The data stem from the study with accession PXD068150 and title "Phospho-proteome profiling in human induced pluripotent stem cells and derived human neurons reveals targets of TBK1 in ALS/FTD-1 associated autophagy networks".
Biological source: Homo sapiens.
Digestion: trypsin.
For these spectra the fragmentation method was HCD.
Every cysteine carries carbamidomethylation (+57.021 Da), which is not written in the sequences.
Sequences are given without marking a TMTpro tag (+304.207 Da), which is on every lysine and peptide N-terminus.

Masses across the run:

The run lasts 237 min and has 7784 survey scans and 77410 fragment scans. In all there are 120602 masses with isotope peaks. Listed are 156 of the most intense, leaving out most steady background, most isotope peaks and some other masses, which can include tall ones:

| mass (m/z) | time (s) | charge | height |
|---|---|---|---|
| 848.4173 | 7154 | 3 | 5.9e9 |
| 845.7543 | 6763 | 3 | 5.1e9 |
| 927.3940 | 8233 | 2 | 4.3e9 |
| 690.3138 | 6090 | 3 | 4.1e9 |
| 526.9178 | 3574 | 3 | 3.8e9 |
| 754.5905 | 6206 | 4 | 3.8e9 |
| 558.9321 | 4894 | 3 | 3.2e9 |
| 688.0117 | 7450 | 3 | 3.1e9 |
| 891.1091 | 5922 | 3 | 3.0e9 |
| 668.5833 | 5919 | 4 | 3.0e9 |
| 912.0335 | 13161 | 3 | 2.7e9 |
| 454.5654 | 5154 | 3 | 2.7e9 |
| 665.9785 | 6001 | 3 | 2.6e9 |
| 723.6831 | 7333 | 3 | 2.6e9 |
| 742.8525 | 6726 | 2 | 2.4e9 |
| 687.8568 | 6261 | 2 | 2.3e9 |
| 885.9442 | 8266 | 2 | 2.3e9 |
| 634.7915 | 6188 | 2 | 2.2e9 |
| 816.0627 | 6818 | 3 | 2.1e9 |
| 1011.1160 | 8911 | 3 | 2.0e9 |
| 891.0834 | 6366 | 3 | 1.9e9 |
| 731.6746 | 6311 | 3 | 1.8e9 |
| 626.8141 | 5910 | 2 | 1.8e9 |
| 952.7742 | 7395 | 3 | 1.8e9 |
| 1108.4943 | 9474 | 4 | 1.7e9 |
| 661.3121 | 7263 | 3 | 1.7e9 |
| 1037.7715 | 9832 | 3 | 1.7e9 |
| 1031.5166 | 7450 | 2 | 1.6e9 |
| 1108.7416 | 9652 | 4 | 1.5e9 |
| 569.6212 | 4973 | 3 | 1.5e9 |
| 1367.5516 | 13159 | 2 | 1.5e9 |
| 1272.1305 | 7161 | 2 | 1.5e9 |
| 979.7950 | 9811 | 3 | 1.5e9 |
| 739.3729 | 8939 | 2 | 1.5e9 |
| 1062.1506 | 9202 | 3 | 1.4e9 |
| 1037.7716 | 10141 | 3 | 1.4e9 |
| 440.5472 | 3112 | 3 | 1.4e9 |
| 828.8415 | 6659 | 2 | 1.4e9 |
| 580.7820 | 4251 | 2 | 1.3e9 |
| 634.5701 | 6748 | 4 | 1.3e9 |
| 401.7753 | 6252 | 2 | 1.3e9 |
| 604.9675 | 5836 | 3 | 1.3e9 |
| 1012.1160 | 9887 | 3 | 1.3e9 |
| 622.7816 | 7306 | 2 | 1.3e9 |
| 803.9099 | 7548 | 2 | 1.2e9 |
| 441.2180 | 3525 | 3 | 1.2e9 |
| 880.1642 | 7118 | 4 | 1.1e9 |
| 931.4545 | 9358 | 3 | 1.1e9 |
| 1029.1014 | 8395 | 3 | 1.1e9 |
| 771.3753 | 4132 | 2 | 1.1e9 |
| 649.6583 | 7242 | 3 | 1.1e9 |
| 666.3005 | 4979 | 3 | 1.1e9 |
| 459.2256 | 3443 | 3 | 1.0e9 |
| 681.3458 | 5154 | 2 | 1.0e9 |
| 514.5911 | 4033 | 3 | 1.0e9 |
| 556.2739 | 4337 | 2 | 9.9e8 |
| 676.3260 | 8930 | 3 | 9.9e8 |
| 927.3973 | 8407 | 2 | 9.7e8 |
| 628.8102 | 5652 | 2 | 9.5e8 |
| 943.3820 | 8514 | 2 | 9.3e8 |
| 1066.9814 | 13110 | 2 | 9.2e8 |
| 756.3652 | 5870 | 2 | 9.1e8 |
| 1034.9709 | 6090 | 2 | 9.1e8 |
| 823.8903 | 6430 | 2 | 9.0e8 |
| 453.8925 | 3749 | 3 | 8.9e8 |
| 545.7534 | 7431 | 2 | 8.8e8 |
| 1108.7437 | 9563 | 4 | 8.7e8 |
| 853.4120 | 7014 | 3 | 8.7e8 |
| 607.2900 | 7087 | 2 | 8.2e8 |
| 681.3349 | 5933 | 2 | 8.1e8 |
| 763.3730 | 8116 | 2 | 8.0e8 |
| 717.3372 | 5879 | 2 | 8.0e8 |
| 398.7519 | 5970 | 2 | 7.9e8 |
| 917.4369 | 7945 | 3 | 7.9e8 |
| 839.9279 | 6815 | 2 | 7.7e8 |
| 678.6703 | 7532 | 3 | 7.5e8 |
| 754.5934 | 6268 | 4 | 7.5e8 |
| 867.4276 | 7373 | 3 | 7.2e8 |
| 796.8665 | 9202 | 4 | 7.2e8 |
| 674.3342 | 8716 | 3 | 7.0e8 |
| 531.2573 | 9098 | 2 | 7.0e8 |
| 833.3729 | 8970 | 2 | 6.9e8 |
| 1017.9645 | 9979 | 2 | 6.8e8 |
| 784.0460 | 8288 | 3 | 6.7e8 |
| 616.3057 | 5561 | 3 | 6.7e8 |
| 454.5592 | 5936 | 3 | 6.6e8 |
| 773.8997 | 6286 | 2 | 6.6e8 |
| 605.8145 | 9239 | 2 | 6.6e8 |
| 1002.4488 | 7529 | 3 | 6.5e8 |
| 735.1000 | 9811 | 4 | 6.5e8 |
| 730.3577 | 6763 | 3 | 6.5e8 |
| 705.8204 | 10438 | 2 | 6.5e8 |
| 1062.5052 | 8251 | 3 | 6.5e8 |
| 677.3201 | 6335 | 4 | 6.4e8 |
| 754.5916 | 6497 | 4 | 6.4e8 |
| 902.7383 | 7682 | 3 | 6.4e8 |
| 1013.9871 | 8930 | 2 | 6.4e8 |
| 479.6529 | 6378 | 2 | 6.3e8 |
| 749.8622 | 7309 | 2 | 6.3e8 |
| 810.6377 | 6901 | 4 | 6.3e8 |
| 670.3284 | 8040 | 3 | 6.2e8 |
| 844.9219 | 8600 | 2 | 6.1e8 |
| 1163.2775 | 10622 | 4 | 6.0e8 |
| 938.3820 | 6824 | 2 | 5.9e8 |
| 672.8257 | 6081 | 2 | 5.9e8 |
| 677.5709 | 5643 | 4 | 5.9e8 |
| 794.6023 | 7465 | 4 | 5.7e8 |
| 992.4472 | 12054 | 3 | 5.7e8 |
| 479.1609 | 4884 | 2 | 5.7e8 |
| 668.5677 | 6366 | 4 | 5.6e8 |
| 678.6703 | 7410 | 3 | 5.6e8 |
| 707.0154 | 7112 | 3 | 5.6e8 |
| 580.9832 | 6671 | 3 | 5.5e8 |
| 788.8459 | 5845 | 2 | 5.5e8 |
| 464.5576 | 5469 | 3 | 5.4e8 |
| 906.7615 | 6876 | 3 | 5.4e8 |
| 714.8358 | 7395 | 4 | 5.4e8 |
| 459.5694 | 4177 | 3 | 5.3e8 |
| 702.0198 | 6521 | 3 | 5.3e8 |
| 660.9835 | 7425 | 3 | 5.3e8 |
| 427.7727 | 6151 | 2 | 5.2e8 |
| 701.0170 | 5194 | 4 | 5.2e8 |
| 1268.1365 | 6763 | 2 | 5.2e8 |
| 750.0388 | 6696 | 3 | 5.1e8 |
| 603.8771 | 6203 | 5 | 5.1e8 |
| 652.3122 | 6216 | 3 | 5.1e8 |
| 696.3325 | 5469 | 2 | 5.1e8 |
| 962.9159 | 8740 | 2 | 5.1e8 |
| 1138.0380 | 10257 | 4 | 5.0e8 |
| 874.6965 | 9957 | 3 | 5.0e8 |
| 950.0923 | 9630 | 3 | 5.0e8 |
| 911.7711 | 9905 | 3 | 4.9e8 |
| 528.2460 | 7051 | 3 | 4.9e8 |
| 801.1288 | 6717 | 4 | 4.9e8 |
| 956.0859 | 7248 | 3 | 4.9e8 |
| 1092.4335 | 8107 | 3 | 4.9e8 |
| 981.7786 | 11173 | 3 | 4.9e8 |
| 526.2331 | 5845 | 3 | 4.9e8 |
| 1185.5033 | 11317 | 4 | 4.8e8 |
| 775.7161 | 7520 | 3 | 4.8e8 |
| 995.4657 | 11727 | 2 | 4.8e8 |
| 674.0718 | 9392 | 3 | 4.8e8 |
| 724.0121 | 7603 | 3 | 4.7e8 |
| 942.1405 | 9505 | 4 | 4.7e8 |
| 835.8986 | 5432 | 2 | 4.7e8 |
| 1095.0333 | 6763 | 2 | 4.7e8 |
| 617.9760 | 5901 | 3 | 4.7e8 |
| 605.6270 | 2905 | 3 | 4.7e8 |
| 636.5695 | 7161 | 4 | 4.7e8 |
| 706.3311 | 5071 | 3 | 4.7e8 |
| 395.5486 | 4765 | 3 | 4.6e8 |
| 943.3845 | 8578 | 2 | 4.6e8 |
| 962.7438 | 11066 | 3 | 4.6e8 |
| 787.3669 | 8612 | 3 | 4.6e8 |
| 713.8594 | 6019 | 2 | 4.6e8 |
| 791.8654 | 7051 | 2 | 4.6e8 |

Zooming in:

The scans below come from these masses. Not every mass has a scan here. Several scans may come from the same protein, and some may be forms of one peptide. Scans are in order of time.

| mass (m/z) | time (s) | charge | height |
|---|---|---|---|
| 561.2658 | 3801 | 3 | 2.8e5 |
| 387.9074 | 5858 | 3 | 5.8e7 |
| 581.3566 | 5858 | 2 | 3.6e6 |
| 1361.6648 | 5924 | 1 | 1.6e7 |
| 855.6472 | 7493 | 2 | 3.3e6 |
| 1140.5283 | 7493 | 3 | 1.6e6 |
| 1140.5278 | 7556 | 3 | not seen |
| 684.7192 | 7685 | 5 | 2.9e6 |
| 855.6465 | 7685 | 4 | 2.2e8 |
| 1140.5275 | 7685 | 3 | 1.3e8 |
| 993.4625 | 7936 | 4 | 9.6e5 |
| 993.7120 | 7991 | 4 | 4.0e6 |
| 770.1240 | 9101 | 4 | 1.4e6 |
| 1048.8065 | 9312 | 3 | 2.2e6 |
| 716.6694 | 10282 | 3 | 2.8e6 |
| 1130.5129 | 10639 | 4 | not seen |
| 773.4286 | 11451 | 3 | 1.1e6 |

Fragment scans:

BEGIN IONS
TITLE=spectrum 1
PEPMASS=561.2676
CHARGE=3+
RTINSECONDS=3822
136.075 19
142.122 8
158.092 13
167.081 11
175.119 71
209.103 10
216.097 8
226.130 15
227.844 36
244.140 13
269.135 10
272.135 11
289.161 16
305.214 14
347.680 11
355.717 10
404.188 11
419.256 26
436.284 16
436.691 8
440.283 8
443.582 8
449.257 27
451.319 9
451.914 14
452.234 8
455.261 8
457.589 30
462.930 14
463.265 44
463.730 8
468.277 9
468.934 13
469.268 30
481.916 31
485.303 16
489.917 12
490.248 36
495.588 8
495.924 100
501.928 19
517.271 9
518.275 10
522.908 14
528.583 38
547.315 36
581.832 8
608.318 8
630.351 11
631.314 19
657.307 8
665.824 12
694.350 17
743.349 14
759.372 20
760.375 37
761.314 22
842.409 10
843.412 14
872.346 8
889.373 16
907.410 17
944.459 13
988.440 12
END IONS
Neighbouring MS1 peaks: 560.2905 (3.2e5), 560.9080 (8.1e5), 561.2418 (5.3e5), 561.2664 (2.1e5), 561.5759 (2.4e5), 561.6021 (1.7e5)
Sequence: NQM[Oxidation]VQNENDNR
Match confidence: confident
Next best: none close
Annotated peaks: 175.119 (y1 +R), 289.161 (y2 +N), 404.188 (y3 +D), 761.314 (y6 +NEN), 889.373 (y7 +Q), 988.440 (y8 +V), 419.256 (b1 +N), 547.315 (b2 +Q), 694.350 (b3 +M[Oxidation]), 158.092 (y1-NH3), 272.135 (y2-NH3), 872.346 (y7-NH3), 630.351 (b3-CH4SO), 305.214 (intact tag)

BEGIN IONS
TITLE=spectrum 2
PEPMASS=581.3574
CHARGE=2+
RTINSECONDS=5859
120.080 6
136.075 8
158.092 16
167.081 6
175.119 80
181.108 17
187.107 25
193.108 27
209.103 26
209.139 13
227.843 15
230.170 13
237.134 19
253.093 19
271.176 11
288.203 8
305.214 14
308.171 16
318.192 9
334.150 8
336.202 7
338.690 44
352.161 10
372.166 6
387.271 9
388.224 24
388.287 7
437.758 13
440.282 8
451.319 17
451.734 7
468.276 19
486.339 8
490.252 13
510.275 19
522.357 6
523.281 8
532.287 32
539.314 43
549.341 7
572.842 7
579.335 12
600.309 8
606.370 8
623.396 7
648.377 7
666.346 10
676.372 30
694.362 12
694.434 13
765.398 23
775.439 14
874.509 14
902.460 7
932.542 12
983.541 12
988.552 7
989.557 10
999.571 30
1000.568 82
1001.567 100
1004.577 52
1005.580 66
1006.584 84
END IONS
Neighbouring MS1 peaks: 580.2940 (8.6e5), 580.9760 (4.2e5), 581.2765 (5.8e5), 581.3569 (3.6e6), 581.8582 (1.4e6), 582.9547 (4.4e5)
Sequence: YAHVVLR
Match confidence: confident
Next best: none close
Annotated peaks: 175.119 (y1 +R), 288.203 (y2 +L), 387.271 (y3 +V), 486.339 (y4 +V), 623.396 (y5 +H), 694.434 (y6 +A), 468.276 (b1 +Y), 539.314 (b2 +A), 676.372 (b3 +H), 775.439 (b4 +V), 388.224 (b4^2), 874.509 (b5 +V), 437.758 (b5^2), 158.092 (y1-NH3), 271.176 (y2-NH3), 606.370 (y5-NH3), 440.282 (a1), 648.377 (a3), 572.842 (precursor-NH3^2), 308.171 (internal AHV), 336.202 (internal HVV), 136.075 (Imm-Y), 305.214 (intact tag)

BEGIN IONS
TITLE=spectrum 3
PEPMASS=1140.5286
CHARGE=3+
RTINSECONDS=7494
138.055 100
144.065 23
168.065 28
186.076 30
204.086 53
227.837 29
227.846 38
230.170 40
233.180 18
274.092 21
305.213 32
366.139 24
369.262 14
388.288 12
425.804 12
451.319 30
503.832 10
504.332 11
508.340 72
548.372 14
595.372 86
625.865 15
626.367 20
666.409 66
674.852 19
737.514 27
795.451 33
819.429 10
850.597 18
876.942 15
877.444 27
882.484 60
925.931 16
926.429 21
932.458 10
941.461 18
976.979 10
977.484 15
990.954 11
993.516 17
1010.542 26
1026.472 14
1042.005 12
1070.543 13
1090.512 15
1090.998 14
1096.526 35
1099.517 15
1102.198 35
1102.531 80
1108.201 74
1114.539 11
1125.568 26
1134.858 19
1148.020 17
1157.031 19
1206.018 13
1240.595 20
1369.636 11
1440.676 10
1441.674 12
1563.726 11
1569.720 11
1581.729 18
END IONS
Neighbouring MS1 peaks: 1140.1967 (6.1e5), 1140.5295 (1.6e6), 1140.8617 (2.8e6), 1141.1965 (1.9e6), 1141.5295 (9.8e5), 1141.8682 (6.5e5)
Sequence: KLSS[Phospho]EDEEEDEAEDDQSEASGK
Match confidence: leaning
Next best: KLS[Phospho]SEDEEEDEAEDDQSEASGK (doubtful)
The peaks do not settle the modification site.
Annotated peaks (top candidate): 451.319 (y1 +K), 508.340 (y2 +G), 595.372 (y3 +S), 666.409 (y4 +A), 795.451 (y5 +E), 882.484 (y6 +S), 1010.542 (y7 +Q), 1125.568 (y8 +D), 1240.595 (y9 +D), 1369.636 (y10 +E), 1440.676 (y11 +A), 1569.720 (y12 +E), 737.514 (b1 +K), 369.262 (b1^2), 850.597 (b2 +L), 425.804 (b2^2), 674.852 (b6^2), 925.931 (b10^2), 993.516 (y7-NH3), 503.832 (b4-H3PO4^2), 625.865 (b6-H3PO4^2), 819.429 (b9-H3PO4^2), 876.942 (b10-H3PO4^2), 941.461 (b11-H3PO4^2), 976.979 (b12-H3PO4^2), 1134.858 (precursor-NH3^3), 305.213 (intact tag), 504.332 (b4-H3PO4^2+i), 626.367 (b6-H3PO4^2+i), 877.444 (b10-H3PO4^2+i), 926.429 (b10^2+i), 977.484 (b12-H3PO4^2+i), 1441.674 (y11+i)

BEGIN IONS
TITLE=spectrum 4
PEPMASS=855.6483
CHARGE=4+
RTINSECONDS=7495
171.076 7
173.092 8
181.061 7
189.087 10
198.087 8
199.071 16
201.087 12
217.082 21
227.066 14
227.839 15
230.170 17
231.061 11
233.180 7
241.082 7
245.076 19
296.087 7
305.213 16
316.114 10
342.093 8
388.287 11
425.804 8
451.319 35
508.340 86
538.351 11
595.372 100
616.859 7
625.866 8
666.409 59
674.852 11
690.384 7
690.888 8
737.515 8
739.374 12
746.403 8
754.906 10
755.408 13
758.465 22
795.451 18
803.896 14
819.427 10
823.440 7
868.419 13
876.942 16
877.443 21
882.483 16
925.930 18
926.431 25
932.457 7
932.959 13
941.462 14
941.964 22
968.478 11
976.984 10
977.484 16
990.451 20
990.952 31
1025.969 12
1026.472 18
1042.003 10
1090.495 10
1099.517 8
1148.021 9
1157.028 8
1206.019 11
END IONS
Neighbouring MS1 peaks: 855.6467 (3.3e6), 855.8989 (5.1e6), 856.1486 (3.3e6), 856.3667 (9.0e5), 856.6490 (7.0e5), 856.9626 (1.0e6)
Sequence: KLSS[Phospho]EDEEEDEAEDDQSEASGK
Match confidence: tentative
Next best: KLS[Phospho]SEDEEEDEAEDDQSEASGK (tentative)
The peaks do not settle the modification site.
Annotated peaks (top candidate): 451.319 (y1 +K), 508.340 (y2 +G), 595.372 (y3 +S), 666.409 (y4 +A), 795.451 (y5 +E), 882.483 (y6 +S), 737.515 (b1 +K), 425.804 (b2^2 +L), 674.852 (b6^2), 739.374 (b7^2 +E), 803.896 (b8^2 +E), 868.419 (b9^2 +E), 925.930 (b10^2 +D), 990.451 (b11^2 +E), 1025.969 (b12^2 +A), 1090.495 (b13^2 +E), 625.866 (b6-H3PO4^2), 690.384 (b7-H3PO4^2), 754.906 (b8-H3PO4^2), 819.427 (b9-H3PO4^2), 876.942 (b10-H3PO4^2), 941.462 (b11-H3PO4^2), 976.984 (b12-H3PO4^2), 173.092 (internal EA-CO), 189.087 (internal SE-CO), 199.071 (internal SE-H2O), 201.087 (internal EA), 217.082 (internal SE), 227.066 (internal ED-H2O), 231.061 (internal DD), 245.076 (internal ED), 316.114 (internal DEA), 305.213 (intact tag), 690.888 (b7-H3PO4^2+i), 755.408 (b8-H3PO4^2+i), 877.443 (b10-H3PO4^2+i), 926.431 (b10^2+i), 941.964 (b11-H3PO4^2+i), 977.484 (b12-H3PO4^2+i), 990.952 (b11^2+i), 1026.472 (b12^2+i)

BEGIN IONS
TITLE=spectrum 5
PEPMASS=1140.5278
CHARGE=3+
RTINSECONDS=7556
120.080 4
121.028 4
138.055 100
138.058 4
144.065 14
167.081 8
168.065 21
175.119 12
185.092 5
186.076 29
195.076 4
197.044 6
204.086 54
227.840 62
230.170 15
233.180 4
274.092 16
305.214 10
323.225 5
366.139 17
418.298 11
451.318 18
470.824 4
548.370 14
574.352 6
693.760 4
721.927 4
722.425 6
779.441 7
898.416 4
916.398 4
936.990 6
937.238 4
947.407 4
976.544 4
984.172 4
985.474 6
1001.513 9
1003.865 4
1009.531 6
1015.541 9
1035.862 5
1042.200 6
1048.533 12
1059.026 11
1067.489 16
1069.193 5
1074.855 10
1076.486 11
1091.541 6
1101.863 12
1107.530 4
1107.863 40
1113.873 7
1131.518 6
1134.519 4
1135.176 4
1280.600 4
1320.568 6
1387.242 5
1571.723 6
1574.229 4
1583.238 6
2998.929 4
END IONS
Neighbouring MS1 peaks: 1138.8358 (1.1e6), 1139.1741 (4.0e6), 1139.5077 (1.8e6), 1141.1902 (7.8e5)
Sequence: LSS[Phospho]EDEEEDEAEDDQSEASGKK
Match confidence: leaning
Next best: LS[Phospho]SEDEEEDEAEDDQSEASGKK (doubtful)
The peaks do not settle the modification site.
Annotated peaks (top candidate): 451.318 (y1 +K), 470.824 (y3^2 +GK), 721.927 (y8^2), 779.441 (y9^2 +D), 936.990 (y12^2 +AED), 1001.513 (y13^2 +E), 1059.026 (y14^2 +D), 418.298 (b1 +L), 916.398 (b5), 574.352 (b3-H3PO4), 1320.568 (b9-H3PO4), 1107.863 (precursor-H3PO4^3), 1134.519 (precursor-H2O^3), 305.214 (intact tag)

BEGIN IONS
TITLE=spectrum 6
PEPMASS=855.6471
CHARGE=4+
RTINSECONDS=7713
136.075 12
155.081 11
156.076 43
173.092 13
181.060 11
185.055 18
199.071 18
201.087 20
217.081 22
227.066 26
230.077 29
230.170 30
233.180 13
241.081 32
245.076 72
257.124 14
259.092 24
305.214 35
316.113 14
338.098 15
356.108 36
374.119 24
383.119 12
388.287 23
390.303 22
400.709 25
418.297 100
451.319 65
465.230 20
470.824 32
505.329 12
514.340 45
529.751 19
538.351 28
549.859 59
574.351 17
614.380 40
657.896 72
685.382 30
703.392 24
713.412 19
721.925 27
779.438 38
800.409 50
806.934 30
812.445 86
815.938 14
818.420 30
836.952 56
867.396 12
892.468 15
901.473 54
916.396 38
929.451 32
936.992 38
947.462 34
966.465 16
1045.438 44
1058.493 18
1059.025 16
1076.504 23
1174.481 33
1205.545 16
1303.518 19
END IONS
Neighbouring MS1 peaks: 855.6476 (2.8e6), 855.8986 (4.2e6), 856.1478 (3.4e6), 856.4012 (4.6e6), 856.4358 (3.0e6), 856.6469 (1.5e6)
Sequence: LSS[Phospho]EDEEEDEAEDDQSEASGKK
Match confidence: fairly confident
Next best: none close
Annotated peaks: 451.319 (y1 +K), 470.824 (y3^2 +GK), 514.340 (y4^2 +S), 549.859 (y5^2 +A), 614.380 (y6^2 +E), 657.896 (y7^2 +S), 721.925 (y8^2 +Q), 779.438 (y9^2 +D), 836.952 (y10^2 +D), 901.473 (y11^2 +E), 936.992 (y12^2 +A), 1059.025 (y14^2 +DE), 418.297 (b1 +L), 505.329 (b2 +S), 916.396 (b5 +S[Phospho]ED), 1045.438 (b6 +E), 1174.481 (b7 +E), 1303.518 (b8 +E), 713.412 (y8-NH3^2), 892.468 (y11-H2O^2), 574.351 (b3-H3PO4), 703.392 (b4-H3PO4), 818.420 (b5-H3PO4), 947.462 (b6-H3PO4), 1076.504 (b7-H3PO4), 1205.545 (b8-H3PO4), 390.303 (a1), 173.092 (internal EA-CO), 199.071 (internal SE-H2O), 201.087 (internal EA), 217.081 (internal SE), 227.066 (internal ED-H2O), 241.081 (internal EE-H2O), 245.076 (internal ED), 259.092 (internal EE), 316.113 (internal DEA), 356.108 (internal EDE-H2O), 374.119 (internal EDE), 305.214 (intact tag)

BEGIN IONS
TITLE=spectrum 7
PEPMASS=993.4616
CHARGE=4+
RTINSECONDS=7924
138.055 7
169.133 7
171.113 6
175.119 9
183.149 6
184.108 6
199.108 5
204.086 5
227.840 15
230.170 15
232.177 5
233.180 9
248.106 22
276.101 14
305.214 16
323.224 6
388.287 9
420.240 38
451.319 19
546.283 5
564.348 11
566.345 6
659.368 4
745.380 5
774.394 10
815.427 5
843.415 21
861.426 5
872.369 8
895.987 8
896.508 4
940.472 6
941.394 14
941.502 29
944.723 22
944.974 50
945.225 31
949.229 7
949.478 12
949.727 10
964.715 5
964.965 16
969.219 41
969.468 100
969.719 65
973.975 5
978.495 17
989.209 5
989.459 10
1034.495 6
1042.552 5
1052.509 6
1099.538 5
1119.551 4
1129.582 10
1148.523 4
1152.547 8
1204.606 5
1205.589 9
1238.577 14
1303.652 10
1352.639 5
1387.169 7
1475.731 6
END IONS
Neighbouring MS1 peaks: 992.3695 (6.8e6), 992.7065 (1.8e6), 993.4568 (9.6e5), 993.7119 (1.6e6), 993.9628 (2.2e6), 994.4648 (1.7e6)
Sequence: NGSLDS[Phospho]PGKQDT[Phospho]EEDEEEDEKDK
Match confidence: tentative
Next best: NGS[Phospho]LDS[Phospho]PGKQDTEEDEEEDEKDK (doubtful)
The peaks do not settle the modification site.
Annotated peaks (top candidate): 451.319 (y1 +K), 566.345 (y2 +D), 564.348 (y4^2 +EK), 815.427 (y8^2), 546.283 (b3-NH3), 659.368 (b4-NH3), 774.394 (b5-NH3), 941.394 (b6-NH3), 989.209 (precursor-NH3^4), 305.214 (intact tag), 989.459 (precursor-NH3^4+i)

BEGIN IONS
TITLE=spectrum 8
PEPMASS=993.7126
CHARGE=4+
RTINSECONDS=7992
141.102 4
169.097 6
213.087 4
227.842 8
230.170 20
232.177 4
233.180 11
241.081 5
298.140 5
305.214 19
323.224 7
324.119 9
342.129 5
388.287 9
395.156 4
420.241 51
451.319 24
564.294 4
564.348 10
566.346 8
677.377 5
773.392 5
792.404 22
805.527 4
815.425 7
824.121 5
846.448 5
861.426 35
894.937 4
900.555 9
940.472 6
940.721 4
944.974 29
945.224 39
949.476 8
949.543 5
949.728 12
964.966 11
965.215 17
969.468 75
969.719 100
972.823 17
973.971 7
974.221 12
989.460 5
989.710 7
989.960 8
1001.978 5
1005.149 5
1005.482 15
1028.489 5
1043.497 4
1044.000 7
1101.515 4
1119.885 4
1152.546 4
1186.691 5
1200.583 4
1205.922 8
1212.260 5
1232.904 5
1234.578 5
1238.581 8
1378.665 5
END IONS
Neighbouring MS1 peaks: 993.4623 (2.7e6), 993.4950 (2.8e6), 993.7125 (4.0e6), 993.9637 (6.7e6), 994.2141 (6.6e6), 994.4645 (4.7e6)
Sequence: N[Deamidated]GSLDS[Phospho]PGKQDT[Phospho]EEDEEEDEKDK
Match confidence: leaning
Next best: none close
Annotated peaks: 451.319 (y1 +K), 566.346 (y2 +D), 564.348 (y4^2 +EK), 815.425 (y8^2), 1001.978 (y11^2 +EED), 1005.149 (y17^3), 420.241 (b1 +N[Deamidated]), 564.294 (b3 +GS), 677.377 (b4 +L), 792.404 (b5 +D), 773.392 (b9^2), 894.937 (b11^2 +QD), 1043.497 (y12-H3PO4^2), 861.426 (b6-H3PO4), 989.460 (precursor-NH3^4), 305.214 (intact tag), 989.710 (precursor-NH3^4+i), 989.960 (precursor-NH3^4+2i), 1005.482 (y17^3+i), 1044.000 (y12-H3PO4^2+i)

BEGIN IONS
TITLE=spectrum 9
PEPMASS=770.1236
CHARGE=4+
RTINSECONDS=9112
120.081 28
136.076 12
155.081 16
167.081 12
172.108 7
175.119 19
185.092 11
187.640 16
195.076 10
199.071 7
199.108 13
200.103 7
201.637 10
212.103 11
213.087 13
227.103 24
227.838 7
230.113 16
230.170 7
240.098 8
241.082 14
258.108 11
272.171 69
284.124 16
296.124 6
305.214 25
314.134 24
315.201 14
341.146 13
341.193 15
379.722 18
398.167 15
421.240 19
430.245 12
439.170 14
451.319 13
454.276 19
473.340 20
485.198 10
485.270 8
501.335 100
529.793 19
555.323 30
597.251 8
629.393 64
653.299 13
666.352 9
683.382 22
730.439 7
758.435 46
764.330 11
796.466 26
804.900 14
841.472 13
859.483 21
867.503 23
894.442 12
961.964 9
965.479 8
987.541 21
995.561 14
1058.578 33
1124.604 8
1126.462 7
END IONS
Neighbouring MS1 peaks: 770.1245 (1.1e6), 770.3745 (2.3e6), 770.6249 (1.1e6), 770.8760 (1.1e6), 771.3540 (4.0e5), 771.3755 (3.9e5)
Sequence: PVQETQAPESPGENSEQALQTLS[Phospho]PR
Match confidence: confident
Next best: none close
Annotated peaks: 175.119 (y1 +R), 272.171 (y2 +P), 439.170 (y3 +S[Phospho]), 653.299 (y5 +TL), 894.442 (y7 +LQ), 965.479 (y8 +A), 501.335 (b2 +PV), 629.393 (b3 +Q), 758.435 (b4 +E), 859.483 (b5 +T), 987.541 (b6 +Q), 1058.578 (b7 +A), 341.193 (y3-H3PO4), 454.276 (y4-H3PO4), 555.323 (y5-H3PO4), 683.382 (y6-H3PO4), 764.330 (y6-NH3), 796.466 (y7-H3PO4), 867.503 (y8-H3PO4), 995.561 (y9-H3PO4), 1124.604 (y10-H3PO4), 804.900 (y15-H3PO4^2), 841.472 (b5-H2O), 473.340 (a2), 730.439 (a4), 155.081 (internal PG), 167.081 (internal SP-H2O), 172.108 (internal QA-CO), 185.092 (internal SP), 199.108 (internal PE-CO), 200.103 (internal QA), 212.103 (internal TQ-H2O), 227.103 (internal PE), 230.113 (internal TQ), 240.098 (internal QE-H2O), 258.108 (internal QE), 284.124 (internal PGE), 296.124 (internal PES-H2O), 314.134 (internal PES), 398.167 (internal PGEN), 485.198 (internal PGENS), 597.251 (internal PESPGE), 305.214 (intact tag)

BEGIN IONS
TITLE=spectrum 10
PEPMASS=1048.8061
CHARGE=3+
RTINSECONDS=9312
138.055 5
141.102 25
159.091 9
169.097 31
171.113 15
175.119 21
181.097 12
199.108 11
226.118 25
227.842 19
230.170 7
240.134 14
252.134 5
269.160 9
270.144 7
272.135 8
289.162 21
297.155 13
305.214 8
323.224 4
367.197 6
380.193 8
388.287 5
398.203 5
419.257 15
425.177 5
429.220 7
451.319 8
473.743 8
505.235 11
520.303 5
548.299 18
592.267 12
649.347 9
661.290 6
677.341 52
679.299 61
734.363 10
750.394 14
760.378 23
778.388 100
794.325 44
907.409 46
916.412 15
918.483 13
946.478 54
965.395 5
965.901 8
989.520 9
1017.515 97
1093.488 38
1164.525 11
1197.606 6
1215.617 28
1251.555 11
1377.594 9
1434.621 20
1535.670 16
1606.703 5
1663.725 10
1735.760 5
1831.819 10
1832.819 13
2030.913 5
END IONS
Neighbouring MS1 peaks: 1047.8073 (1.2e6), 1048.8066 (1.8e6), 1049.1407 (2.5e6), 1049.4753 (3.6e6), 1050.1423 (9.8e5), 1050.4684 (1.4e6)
Sequence: NEETPAAPTPAGATGGS[Phospho]SAWLDSSSENR
Match confidence: fairly confident
Next best: NEETPAAPTPAGATGGSS[Phospho]AWLDSSSENR (doubtful)
The peaks do not settle the modification site.
Annotated peaks (top candidate): 175.119 (y1 +R), 289.162 (y2 +N), 505.235 (y4 +SE), 592.267 (y5 +S), 679.299 (y6 +S), 794.325 (y7 +D), 907.409 (y8 +L), 1093.488 (y9 +W), 1164.525 (y10 +A), 1251.555 (y11 +S), 965.395 (y19^2), 419.257 (b1 +N), 548.299 (b2 +E), 677.341 (b3 +E), 778.388 (b4 +T), 946.478 (b6 +PA), 1017.515 (b7 +A), 1215.617 (b9 +PT), 272.135 (y2-NH3), 661.290 (y6-H2O), 1377.594 (y13-H3PO4), 1434.621 (y14-H3PO4), 1535.670 (y15-H3PO4), 1606.703 (y16-H3PO4), 1663.725 (y17-H3PO4), 1831.819 (y19-H3PO4), 916.412 (y19-H3PO4^2), 760.378 (b4-H2O), 1197.606 (b9-H2O), 520.303 (a2), 649.347 (a3), 750.394 (a4), 918.483 (a6), 989.520 (a7), 141.102 (internal PA-CO), 169.097 (internal PA), 171.113 (internal TP-CO), 181.097 (internal TP-H2O), 199.108 (internal TP), 226.118 (internal PAG), 240.134 (internal PAA), 252.134 (internal TPA-H2O), 270.144 (internal TPA), 297.155 (internal PAGA), 367.197 (internal APTP), 398.203 (internal PAGAT), 159.091 (Imm-W), 305.214 (intact tag), 965.901 (y19^2+i), 1832.819 (y19-H3PO4+i)

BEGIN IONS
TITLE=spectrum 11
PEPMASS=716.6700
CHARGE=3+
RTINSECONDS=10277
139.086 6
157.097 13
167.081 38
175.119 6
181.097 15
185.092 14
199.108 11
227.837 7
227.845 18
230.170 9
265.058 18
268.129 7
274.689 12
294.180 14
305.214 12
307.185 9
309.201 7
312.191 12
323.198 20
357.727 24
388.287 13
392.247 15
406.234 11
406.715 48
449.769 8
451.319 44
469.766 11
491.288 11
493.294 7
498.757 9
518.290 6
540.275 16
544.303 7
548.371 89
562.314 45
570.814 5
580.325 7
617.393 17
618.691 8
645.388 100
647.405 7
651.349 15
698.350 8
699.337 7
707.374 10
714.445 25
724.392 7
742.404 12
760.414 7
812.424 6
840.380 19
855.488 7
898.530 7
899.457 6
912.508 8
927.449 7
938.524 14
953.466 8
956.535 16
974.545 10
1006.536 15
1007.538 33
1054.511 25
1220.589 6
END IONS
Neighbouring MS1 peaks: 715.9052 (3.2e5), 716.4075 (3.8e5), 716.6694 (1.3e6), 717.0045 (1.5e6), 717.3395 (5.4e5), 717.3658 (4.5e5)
Sequence: STS[Phospho]PTLT[Phospho]PSPS[Phospho]PK
Match confidence: fairly confident
Next best: STSPT[Phospho]LT[Phospho]PSPS[Phospho]PK (doubtful)
The peaks do not settle the modification site.
Annotated peaks (top candidate): 451.319 (y1 +K), 548.371 (y2 +P), 274.689 (y2^2), 812.424 (y4 +PS[Phospho]), 406.715 (y4^2), 899.457 (y5 +S), 498.757 (y6^2 +P), 392.247 (b1 +S), 493.294 (b2 +T), 617.393 (y3-H3PO4), 698.350 (y3-NH3), 309.201 (y3-H3PO4^2), 714.445 (y4-H3PO4), 357.727 (y4-H3PO4^2), 898.530 (y6-H3PO4), 449.769 (y6-H3PO4^2), 540.275 (y7-H3PO4^2), 562.314 (b3-H3PO4), 760.414 (b5-H3PO4), 840.380 (b5-H2O), 953.466 (b6-H2O), 1054.511 (b7-H3PO4), 157.097 (internal PS-CO), 167.081 (internal PS-H2O), 181.097 (internal PT-H2O), 185.092 (internal PS), 199.108 (internal PT), 265.058 (internal S[Phospho]P), 294.180 (internal PTL-H2O), 312.191 (internal PTL), 305.214 (intact tag)

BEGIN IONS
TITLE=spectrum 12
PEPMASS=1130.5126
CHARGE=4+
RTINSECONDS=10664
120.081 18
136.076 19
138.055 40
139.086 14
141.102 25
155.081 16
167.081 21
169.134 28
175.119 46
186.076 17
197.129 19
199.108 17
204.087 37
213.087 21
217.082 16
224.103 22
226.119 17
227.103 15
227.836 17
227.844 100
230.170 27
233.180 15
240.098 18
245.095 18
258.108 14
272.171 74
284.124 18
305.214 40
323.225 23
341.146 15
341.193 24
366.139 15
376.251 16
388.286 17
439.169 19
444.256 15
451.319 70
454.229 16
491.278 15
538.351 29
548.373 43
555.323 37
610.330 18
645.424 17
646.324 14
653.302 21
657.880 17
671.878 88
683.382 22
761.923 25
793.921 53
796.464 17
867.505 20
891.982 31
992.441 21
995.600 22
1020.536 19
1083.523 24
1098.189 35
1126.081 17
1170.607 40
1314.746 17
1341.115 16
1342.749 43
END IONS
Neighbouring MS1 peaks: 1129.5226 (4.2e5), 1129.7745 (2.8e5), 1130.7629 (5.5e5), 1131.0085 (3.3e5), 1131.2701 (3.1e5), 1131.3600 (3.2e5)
Compared with scan 9, the neutral mass is about 1441.56 Da heavier. Shared peaks include that scan's y1, y2, y3 and y5.
Sequence: EKEPSYPM[Oxidation]PVQETQAPES[Phospho]PGENS[Phospho]EQALQTLS[Phospho]PR
Match confidence: leaning
Next best: EKEPSYPM[Oxidation]PVQET[Phospho]QAPES[Phospho]PGENSEQALQTLS[Phospho]PR (doubtful)
The peaks do not settle the modification site.
Annotated peaks (top candidate): 175.119 (y1 +R), 272.171 (y2 +P), 439.169 (y3 +S[Phospho]), 653.302 (y5 +TL), 995.600 (b3 +EKE), 1342.749 (b6 +PSY), 671.878 (b6^2), 793.921 (b8^2 +PM[Oxidation]), 891.982 (b10^2 +PV), 1020.536 (b12^2 +QE), 1170.607 (b15^2 +TQA), 341.193 (y3-H3PO4), 555.323 (y5-H3PO4), 683.382 (y6-H3PO4), 796.464 (y7-H3PO4), 867.505 (y8-H3PO4), 1126.081 (b14-H2O^2), 1314.746 (a6), 284.124 (internal PGE), 454.229 (internal PVQE), 136.076 (Imm-Y), 305.214 (intact tag)

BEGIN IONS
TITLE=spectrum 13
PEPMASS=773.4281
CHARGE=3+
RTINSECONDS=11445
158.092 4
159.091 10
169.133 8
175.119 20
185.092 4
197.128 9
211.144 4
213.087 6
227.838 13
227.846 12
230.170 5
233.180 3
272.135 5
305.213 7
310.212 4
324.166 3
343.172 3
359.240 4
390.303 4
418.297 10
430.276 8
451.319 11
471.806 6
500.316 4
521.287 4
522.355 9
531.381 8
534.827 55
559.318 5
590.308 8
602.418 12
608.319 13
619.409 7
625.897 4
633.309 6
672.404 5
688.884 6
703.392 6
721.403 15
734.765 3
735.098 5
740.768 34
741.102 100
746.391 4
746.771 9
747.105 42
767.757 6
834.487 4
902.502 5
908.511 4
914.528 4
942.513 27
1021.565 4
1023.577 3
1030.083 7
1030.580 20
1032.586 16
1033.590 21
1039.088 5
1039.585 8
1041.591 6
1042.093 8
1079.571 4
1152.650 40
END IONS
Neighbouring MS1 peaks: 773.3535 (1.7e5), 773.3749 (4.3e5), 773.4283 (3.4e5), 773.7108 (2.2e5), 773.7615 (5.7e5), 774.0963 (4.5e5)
Sequence: IIAPSRGS[Phospho]PLPVLSWANR
Match confidence: confident
Next best: none close
Annotated peaks: 175.119 (y1 +R), 633.309 (y5), 746.391 (y6 +L), 942.513 (y8 +PV), 1152.650 (y10 +PL), 418.297 (b1 +I), 531.381 (b2 +I), 602.418 (b3 +A), 471.806 (b6^2 +PSR), 500.316 (b7^2 +G), 688.884 (b10^2 +S[Phospho]PL), 158.092 (y1-NH3), 272.135 (y2-NH3), 343.172 (y3-NH3), 534.827 (b8-H3PO4^2), 834.487 (b13-H2O^2), 390.303 (a1), 740.768 (precursor-H3PO4^3), 767.757 (precursor-NH3^3), 310.212 (internal LPV), 159.091 (Imm-W), 305.213 (intact tag)

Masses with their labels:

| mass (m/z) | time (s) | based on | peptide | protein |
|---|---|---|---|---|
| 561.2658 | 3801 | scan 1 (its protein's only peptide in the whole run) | NQM[Oxidation]VQNENDNR | MNS1 (rests on one peptide) |
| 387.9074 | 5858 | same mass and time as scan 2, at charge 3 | YAHVVLR | RPS18 |
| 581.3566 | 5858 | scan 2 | YAHVVLR | RPS18 |
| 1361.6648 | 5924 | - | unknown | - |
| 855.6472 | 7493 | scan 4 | KLSS[Phospho]EDEEEDEAEDDQSEASGK (site uncertain) | NGDN |
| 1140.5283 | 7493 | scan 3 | KLSS[Phospho]EDEEEDEAEDDQSEASGK (site uncertain) | NGDN |
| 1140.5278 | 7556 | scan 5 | LSS[Phospho]EDEEEDEAEDDQSEASGKK (site uncertain) | NGDN |
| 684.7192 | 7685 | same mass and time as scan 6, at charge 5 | LSS[Phospho]EDEEEDEAEDDQSEASGKK | NGDN |
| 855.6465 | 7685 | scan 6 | LSS[Phospho]EDEEEDEAEDDQSEASGKK | NGDN |
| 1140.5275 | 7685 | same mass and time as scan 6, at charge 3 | LSS[Phospho]EDEEEDEAEDDQSEASGKK | NGDN |
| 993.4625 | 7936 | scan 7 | NGSLDS[Phospho]PGKQDT[Phospho]EEDEEEDEKDK (only a guess) | NUDC, if the peptide is right |
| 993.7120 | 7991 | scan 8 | N[Deamidated]GSLDS[Phospho]PGKQDT[Phospho]EEDEEEDEKDK (uncertain) | NUDC, if the peptide is right |
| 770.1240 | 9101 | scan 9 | PVQETQAPESPGENSEQALQTLS[Phospho]PR | MAVS |
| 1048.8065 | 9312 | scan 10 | NEETPAAPTPAGATGGS[Phospho]SAWLDSSSENR (site uncertain) | MAVS |
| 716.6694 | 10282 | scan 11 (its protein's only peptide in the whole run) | STS[Phospho]PTLT[Phospho]PSPS[Phospho]PK (site uncertain) | ANKS6 (rests on one peptide) |
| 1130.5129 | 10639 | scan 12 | EKEPSYPM[Oxidation]PVQETQAPES[Phospho]PGENS[Phospho]EQALQTLS[Phospho]PR (uncertain) | MAVS, if the peptide is right |
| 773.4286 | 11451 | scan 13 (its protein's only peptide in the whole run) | IIAPSRGS[Phospho]PLPVLSWANR | CCNE1 (rests on one peptide) |

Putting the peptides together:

- Scans 3, 4, 5 and 6: 2 peptides of Neuroguidin (NGDN, Q8NEJ9). These scans cover residues 140-162 of its 315 residues.
- Scans 9 and 10: 2 peptides of Mitochondrial antiviral-signaling protein (MAVS, Q7Z434). These scans cover residues 143-167 and 385-412 of its 540 residues. Scan 12 may belong here too.